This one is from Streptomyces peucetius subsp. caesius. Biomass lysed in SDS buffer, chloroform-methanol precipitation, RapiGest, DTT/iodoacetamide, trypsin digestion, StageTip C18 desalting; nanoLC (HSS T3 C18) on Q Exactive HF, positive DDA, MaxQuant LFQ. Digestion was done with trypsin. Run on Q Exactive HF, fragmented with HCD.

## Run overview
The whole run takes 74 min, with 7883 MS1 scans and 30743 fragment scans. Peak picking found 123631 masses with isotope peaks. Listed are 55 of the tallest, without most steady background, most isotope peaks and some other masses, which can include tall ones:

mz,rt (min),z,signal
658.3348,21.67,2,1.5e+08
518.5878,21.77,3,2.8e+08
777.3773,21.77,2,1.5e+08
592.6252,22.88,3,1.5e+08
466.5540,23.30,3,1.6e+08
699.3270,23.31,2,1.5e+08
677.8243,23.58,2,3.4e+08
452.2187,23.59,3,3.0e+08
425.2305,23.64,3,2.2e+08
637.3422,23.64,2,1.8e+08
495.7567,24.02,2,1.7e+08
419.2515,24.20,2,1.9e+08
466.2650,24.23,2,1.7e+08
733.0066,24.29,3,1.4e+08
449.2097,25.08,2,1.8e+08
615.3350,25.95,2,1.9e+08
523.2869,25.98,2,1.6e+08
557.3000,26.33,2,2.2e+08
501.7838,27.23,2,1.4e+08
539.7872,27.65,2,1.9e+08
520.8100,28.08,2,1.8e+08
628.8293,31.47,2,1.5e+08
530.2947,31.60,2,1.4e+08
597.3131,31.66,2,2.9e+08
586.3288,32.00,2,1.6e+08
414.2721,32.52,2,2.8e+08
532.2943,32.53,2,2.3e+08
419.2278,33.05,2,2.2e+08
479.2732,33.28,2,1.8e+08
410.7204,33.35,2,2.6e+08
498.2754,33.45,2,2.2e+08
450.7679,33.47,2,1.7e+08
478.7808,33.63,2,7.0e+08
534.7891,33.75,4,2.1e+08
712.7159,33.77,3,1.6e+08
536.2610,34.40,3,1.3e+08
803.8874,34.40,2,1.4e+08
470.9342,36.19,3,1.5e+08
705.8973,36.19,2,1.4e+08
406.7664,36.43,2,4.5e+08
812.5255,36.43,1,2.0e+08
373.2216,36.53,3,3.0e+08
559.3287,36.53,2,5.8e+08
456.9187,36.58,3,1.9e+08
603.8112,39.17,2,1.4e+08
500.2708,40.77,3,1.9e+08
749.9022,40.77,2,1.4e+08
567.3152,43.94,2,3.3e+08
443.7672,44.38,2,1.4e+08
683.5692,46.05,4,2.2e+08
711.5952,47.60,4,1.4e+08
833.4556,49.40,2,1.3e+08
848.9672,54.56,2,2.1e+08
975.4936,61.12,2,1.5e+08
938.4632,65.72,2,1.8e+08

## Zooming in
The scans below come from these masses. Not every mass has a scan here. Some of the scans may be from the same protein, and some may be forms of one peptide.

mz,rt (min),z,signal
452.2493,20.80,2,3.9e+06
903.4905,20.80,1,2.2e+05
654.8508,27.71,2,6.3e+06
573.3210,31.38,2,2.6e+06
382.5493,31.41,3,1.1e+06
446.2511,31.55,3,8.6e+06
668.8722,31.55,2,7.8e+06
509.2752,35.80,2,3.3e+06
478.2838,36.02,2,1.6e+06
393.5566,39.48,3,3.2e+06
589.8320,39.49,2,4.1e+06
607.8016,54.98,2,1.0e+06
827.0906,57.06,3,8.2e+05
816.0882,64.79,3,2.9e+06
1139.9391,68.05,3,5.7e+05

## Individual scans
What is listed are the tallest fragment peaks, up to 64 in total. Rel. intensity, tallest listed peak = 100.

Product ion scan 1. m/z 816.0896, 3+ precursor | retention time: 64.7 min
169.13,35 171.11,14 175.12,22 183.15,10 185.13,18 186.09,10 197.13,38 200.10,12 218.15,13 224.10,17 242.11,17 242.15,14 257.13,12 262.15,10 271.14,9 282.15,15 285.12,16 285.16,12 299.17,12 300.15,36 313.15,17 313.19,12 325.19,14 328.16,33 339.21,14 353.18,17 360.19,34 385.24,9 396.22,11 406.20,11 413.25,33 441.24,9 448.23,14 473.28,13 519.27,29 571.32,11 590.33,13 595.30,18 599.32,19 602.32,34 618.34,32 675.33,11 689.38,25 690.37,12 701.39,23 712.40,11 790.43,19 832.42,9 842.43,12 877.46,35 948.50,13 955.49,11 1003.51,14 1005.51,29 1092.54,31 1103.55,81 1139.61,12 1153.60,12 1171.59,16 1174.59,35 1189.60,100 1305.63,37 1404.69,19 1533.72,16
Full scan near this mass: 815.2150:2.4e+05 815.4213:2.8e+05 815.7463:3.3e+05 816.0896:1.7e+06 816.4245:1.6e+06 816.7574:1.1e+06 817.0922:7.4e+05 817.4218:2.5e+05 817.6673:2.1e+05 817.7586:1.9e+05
Candidate: AAQGLPVYLEVMAPMVADRTDAK (confident)
Fragment ions:
1103.55  y10+
1305.63  y12+
1174.59  y11+
602.32  int. PVYLE
360.19  int. PVY
413.25  a5+
328.16  b4+
701.39  int. PVYLEV
1404.69  y13+
353.18  y6++
1533.72  y14+
1003.51  y18++
590.33  y5+
218.15  y2+
473.28  int. LPVY
257.13  int. AQG
299.17  int. QGL
396.22  int. QGLP
406.20  int. YLE
271.14  b3+
441.24  b5+
Likely interfering peptide: LADLWLDGATSLPSGASTAVAWSR (3+), giving y1+ 175.12, b2+ 185.13, y2+ 262.15, b3+ 300.15, y3+ 448.23, y4+ 519.27, b5+ 599.32, y5+ 618.34, y6+ 689.38, b6+ 712.40, y7+ 790.43, y8+ 877.46, y9+ 948.50, b9+ 955.49, y10+ 1005.51, y11+ 1092.54, y12+ 1189.60

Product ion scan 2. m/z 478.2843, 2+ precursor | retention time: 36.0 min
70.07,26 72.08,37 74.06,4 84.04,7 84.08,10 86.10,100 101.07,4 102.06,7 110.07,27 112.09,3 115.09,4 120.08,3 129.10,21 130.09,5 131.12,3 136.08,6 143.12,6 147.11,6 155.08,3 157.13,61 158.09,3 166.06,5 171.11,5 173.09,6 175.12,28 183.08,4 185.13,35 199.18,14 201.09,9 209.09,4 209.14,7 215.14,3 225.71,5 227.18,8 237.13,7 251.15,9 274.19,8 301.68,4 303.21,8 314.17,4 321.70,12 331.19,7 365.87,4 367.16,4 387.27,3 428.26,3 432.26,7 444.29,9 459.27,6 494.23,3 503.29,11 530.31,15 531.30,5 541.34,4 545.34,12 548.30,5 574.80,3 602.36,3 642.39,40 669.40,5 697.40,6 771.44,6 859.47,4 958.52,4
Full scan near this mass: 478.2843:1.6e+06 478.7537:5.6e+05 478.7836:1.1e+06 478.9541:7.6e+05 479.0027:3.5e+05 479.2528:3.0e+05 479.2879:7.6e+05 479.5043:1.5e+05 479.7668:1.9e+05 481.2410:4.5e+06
Candidate: ALEPTGLVR (confident)
Fragment ions:
86.10  imm. L/I
157.13  a2+
642.39  y6+
72.08  imm. V
185.13  b2+
175.12  y1+
70.07  imm. P
321.70  y6++
545.34  y5+
444.29  y4+
274.19  y2+
102.06  imm. E
84.04  imm. E-H2O
771.44  y7+
143.12  int. GL-CO
171.11  int. GL
74.06  imm. T
314.17  b3+
112.09  imm. R-NH3
158.09  y1-NH3+
387.27  y3+

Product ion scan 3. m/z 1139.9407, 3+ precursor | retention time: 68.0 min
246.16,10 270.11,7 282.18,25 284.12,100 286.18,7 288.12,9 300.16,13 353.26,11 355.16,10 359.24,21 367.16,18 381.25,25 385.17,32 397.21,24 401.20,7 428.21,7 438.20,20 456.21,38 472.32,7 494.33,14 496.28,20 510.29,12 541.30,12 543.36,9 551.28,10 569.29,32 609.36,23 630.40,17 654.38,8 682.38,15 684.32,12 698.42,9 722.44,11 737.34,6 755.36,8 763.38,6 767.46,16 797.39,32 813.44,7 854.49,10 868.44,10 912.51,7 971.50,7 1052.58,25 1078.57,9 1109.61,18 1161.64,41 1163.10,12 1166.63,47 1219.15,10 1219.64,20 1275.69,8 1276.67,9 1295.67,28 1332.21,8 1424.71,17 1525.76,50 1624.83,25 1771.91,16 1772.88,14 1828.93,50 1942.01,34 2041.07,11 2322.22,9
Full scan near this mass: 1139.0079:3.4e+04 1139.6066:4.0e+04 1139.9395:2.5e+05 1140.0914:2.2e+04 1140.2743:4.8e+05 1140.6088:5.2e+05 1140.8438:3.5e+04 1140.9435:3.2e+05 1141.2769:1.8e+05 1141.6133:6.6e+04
Candidate: DLAPADTALLDPALVLGFVTEEGGPTSHSAILAR (confident)
Fragment ions:
284.12  int. PAD
1828.93  y18+
1525.76  y15+
1166.63  y12+
1161.64  y23++
456.21  int. PADTA
1942.01  y19+
385.17  int. PADT
569.29  int. PADTAL
1295.67  y13+
381.25  int. PALV
1624.83  y16+
1052.58  y10+
282.18  int. LAP
397.21  b4+
359.24  y3+
1109.61  y11+
1424.71  y14+
630.40  y6+
1771.91  y17+
767.46  y7+
494.33  int. PALVL
300.16  b3+
684.32  b7+
2041.07  y20+
854.49  y8+
868.44  b9+
355.16  int. APAD
1219.15  y24++
246.16  y2+
288.12  int. ADT
543.36  y5+
2322.22  y23+
755.36  b8+
1275.69  y25++
1332.21  y26++
472.32  y4+
971.50  y19++
401.20  int. DTAL
286.18  int. TAL
270.11  int. ADT-H2O
737.34  b8-H2O+
763.38  y15++

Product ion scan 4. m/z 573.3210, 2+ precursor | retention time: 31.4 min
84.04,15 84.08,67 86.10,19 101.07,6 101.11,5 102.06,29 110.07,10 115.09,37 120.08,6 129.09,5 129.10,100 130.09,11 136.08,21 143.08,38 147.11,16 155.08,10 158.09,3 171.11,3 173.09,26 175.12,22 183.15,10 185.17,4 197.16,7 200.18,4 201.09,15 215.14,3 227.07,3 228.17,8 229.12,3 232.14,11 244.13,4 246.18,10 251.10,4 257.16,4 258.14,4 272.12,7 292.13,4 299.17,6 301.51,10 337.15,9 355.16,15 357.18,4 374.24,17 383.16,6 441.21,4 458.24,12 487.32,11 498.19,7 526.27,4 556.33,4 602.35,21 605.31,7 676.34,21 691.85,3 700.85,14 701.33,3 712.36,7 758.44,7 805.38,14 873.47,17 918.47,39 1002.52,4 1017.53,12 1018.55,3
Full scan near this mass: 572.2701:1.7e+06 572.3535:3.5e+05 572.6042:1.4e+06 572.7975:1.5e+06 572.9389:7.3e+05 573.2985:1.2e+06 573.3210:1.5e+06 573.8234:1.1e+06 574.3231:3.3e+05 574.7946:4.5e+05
Candidate: KVLEAFPEGR (confident)
Fragment ions:
84.08  imm. K-NH3
918.47  y8+
102.06  imm. E
175.12  y1+
676.34  y6+
86.10  imm. L/I
84.04  imm. E-H2O
805.38  y7+
458.24  y4+
1017.53  y9+
232.14  y2+
228.17  b2+
605.31  y5+
120.08  imm. F
101.11  a1+
200.18  a2+
441.21  y4-NH3+
158.09  y1-NH3+

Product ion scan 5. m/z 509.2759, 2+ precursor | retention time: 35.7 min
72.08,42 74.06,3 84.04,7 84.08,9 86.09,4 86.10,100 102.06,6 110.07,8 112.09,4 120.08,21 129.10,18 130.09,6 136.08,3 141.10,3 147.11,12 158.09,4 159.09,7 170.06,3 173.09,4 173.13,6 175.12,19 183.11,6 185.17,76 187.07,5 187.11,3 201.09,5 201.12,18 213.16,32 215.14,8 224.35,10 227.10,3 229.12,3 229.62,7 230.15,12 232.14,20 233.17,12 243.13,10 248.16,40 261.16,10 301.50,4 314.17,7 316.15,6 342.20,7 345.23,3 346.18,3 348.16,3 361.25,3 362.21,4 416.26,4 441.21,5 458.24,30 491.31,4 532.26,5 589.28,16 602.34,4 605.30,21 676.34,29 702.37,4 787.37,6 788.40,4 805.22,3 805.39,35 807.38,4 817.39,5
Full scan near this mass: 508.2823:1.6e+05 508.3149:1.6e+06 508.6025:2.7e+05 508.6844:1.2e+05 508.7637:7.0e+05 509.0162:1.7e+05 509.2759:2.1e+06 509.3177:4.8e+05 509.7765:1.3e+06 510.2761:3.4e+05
Relative to scan 4, the neutral mass is about 128.09 Da lighter. Shared peaks include that scan's y1+, y2+, y4+, y5+, y6+ and y7+.
Candidate: VLEAFPEGR (confident)
Fragment ions:
86.10  imm. L/I
185.17  a2+
72.08  imm. V
805.39  y7+
213.16  b2+
458.24  y4+
676.34  y6+
120.08  imm. F
605.30  y5+
232.14  y2+
175.12  y1+
243.13  int. LE
215.14  int. LE-CO
342.20  b3+
314.17  int. LEA
84.04  imm. E-H2O
229.62  y4++
102.06  imm. E
787.37  y7-H2O+
201.09  int. EA
187.07  int. EG
441.21  y4-NH3+
158.09  y1-NH3+
112.09  imm. R-NH3
173.09  int. EA-CO
227.10  int. PE
348.16  int. EAF

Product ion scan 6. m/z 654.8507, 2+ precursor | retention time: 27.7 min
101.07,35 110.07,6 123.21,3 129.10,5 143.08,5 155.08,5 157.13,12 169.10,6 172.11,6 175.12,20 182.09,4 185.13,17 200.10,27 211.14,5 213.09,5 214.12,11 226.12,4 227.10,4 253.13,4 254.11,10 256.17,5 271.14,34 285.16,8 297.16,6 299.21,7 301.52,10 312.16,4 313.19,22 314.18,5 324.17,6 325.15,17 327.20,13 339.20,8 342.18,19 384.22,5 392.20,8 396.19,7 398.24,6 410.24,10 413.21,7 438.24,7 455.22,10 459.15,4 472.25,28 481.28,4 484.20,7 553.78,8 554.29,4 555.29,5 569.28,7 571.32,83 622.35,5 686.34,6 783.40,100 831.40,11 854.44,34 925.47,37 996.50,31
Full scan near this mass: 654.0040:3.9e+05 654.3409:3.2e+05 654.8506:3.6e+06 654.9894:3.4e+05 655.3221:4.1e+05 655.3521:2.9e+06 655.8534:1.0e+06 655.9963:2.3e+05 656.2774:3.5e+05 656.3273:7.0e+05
Candidate: AAAGLPPASPETAR (probable)
Fragment ions:
925.47  y9+
271.14  b4+
175.12  y1+
214.12  b3+
555.29  y5-H2O+
143.08  b2+
384.22  b5+
481.28  b6+
253.13  b4-H2O+

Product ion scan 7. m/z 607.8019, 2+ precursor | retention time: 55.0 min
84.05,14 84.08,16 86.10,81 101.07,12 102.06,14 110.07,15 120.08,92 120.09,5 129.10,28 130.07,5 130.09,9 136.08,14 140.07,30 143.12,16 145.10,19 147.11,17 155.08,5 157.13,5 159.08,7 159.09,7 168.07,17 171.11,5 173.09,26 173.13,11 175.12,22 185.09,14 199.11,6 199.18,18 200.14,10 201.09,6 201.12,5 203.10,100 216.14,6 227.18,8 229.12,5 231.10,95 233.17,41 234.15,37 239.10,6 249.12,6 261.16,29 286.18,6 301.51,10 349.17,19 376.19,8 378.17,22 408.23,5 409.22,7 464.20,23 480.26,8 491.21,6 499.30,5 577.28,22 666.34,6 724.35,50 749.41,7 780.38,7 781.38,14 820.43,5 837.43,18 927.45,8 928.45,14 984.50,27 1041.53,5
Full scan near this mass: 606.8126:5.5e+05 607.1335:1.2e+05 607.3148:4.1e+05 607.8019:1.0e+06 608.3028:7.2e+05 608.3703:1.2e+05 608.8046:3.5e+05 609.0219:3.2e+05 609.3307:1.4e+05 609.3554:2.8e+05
Candidate: TEFLFLDDSK (confident)
Fragment ions:
203.10  a2+
231.10  b2+
120.08  imm. F
86.10  imm. L/I
724.35  y6+
233.17  int. FL-CO
234.15  y2+
261.16  int. FL
129.10  y1-H2O+
984.50  y8+
464.20  y4+
577.28  y5+
378.17  b3+
349.17  y3+
837.43  y7+
147.11  y1+
84.08  imm. K-NH3
102.06  imm. E
84.05  imm. E-H2O
130.09  y1-NH3+
376.19  int. FLD
216.14  y2-H2O+
491.21  int. FLDD
229.12  int. LD
201.12  int. LD-CO
408.23  int. FLF

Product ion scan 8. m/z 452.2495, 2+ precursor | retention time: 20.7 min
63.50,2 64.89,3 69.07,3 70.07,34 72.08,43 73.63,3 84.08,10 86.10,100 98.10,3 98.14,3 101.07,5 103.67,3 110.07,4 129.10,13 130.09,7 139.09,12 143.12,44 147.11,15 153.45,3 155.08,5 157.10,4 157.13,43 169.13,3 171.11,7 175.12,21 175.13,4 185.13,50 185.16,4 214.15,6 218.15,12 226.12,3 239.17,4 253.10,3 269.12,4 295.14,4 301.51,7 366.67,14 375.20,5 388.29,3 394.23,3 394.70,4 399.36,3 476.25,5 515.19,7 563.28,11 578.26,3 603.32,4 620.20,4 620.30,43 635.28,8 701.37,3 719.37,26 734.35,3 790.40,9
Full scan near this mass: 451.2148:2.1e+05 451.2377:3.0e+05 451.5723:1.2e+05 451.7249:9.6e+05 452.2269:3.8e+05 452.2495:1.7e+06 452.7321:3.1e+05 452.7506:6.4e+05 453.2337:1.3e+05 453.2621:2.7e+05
Candidate: IAVGSTAER (confident)
Fragment ions:
86.10  imm. L/I
185.13  b2+
143.12  int. AV-CO
157.13  a2+
72.08  imm. V
620.30  y6+
719.37  y7+
175.12  y1+
129.10  int. VG-CO
563.28  y5+
790.40  y8+
171.11  int. AV
476.25  y4+
375.20  y3+
157.10  int. VG
701.37  y7-H2O+

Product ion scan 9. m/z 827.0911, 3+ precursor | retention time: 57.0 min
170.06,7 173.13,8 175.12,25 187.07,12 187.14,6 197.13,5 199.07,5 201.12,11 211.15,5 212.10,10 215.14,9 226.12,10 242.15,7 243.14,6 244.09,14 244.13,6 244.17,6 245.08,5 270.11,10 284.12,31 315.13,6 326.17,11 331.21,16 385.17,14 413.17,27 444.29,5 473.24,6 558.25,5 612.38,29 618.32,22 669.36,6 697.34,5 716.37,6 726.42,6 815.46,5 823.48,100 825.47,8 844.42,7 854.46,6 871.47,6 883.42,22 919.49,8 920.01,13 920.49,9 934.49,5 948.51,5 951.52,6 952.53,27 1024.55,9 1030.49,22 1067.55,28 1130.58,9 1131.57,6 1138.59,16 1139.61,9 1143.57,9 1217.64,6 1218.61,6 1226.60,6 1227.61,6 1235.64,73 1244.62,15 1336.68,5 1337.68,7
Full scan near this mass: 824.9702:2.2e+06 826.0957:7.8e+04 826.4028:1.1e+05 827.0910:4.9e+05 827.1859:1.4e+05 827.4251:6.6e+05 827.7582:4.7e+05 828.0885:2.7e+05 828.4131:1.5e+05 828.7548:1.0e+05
Candidate: DAGADKPLDFLTPADEPNPALGVR (confident)
Fragment ions:
823.48  y8+
1235.64  y12+
284.12  int. PAD
612.38  y6+
1067.55  y10+
952.53  y9+
413.17  int. PADE
175.12  y1+
883.42  b9+
618.32  y12++
1030.49  b10+
1138.59  y11+
331.21  y3+
1244.62  b12+
385.17  int. TPAD
244.09  b3+
187.07  b2+
326.17  int. PLD
212.10  int. PN
215.14  int. LT
1143.57  b11+
242.15  int. ALG
1337.68  y13+ M+1
244.13  int. DK
315.13  b4+
726.42  y7+
187.14  int. LT-CO
1217.64  y12-H2O+
473.24  int. PLDF
1227.61  b12-H2O+ M+1
1226.60  b12-H2O+
1218.61  y12-NH3+
1336.68  y13+
211.15  int. PL
558.25  b6+
197.13  int. LT-H2O
444.29  y4+
245.08  int. DE

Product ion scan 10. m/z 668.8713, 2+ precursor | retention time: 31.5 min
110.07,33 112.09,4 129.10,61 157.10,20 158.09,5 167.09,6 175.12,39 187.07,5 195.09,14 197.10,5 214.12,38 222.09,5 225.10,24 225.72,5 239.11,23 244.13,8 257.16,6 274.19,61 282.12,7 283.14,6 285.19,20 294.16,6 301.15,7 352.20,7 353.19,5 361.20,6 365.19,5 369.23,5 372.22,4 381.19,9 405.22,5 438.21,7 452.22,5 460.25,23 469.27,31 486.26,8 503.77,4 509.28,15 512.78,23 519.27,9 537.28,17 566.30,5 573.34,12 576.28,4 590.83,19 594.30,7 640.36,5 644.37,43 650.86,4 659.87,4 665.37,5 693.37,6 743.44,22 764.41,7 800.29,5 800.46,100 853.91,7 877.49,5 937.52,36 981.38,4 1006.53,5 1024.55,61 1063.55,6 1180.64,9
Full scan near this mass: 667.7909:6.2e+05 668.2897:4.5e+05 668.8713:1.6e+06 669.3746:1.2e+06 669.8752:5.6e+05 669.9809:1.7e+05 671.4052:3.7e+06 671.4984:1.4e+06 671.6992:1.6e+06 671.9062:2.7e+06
Candidate: GVGVSHGVAIGEVR (confident)
Fragment ions:
800.46  y8+
1024.55  y10+
274.19  y2+
129.10  a2+
644.37  y6+
175.12  y1+
214.12  b3+
937.52  y9+
110.07  imm. H
469.27  y9++
225.10  int. SH
460.25  y4+
512.78  y10++
743.44  y7+
157.10  b2+
590.83  y12++
537.28  b6+
509.28  a6+
195.09  int. HG
381.19  int. GVSH
1180.64  y12+
519.27  b6-H2O+
244.13  int. GVS
594.30  b7+
764.41  b9+
282.12  int. SHG
693.37  b8+
294.16  int. HGV
257.16  y2-NH3+
1063.55  b12+
167.09  int. HG-CO
877.49  b10+
197.10  int. SH-CO
665.37  a8+
187.07  int. GE
365.19  int. HGVA
640.36  y13++
566.30  a7+
158.09  y1-NH3+
576.28  b7-H2O+
503.77  y10-H2O++
372.22  y7++
112.09  imm. R-NH3
659.87  p-H2O++

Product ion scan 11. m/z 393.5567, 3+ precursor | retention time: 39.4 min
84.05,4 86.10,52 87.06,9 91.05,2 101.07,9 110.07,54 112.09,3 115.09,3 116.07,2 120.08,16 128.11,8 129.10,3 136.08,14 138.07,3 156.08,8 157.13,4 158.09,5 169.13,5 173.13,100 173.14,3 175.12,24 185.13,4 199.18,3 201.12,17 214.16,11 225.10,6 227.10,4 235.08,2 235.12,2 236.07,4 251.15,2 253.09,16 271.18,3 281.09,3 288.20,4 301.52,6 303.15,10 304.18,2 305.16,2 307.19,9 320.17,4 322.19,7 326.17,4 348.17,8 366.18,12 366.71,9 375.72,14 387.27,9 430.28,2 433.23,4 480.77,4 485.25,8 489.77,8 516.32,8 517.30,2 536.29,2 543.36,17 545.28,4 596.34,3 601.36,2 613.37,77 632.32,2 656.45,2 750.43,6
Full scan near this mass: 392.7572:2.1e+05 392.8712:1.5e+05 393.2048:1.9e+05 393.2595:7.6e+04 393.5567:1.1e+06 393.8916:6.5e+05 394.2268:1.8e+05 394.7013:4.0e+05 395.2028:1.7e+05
Candidate: SLLDHPEVLR (confident)
Fragment ions:
173.13  a2+
613.37  y5+
110.07  imm. H
86.10  imm. L/I
175.12  y1+
201.12  b2+
253.09  int. DH
375.72  y6++
366.18  int. LDH
387.27  y3+
307.19  y5++
366.71  y6-H2O++
489.77  y8++
516.32  y4+
225.10  int. DH-CO
750.43  y6+
158.09  y1-NH3+
84.05  imm. E-H2O
326.17  int. PEV
480.77  y8-H2O++
227.10  int. PE
288.20  y2+
433.23  y7++
112.09  imm. R-NH3
596.34  y5-NH3+
271.18  y2-NH3+
235.12  int. HP

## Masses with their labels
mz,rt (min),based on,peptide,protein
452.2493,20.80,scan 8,IAVGSTAER,ptsP
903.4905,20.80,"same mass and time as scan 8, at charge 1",IAVGSTAER,ptsP
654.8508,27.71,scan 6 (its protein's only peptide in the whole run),AAAGLPPASPETAR,Nuclease SbcCD subunit C (A0ABY6I3M2) (rests on one peptide)
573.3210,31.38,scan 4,KVLEAFPEGR,ptsP
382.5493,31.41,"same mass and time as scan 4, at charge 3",KVLEAFPEGR,ptsP
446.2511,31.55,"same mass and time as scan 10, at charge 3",GVGVSHGVAIGEVR,ptsP
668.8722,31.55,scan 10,GVGVSHGVAIGEVR,ptsP
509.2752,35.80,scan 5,VLEAFPEGR,ptsP
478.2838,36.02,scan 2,ALEPTGLVR,-
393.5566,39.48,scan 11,SLLDHPEVLR,ptsP
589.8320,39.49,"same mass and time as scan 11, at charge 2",SLLDHPEVLR,ptsP
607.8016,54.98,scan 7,TEFLFLDDSK,ptsP
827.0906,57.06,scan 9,DAGADKPLDFLTPADEPNPALGVR,ptsP
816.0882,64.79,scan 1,AAQGLPVYLEVMAPMVADRTDAK,ptsP
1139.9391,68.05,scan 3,DLAPADTALLDPALVLGFVTEEGGPTSHSAILAR,ptsP

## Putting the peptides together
- Scans 1, 3, 4, 5, 7, 8, 9, 10 and 11: 9 peptides of Phosphoenolpyruvate-protein phosphotransferase (ptsP, A0ABY6I2E0). These scans cover residues 7-20, 92-100, 159-192, 289-298, 312-321, 328-351, 355-364 and 373-395 of its 556 residues.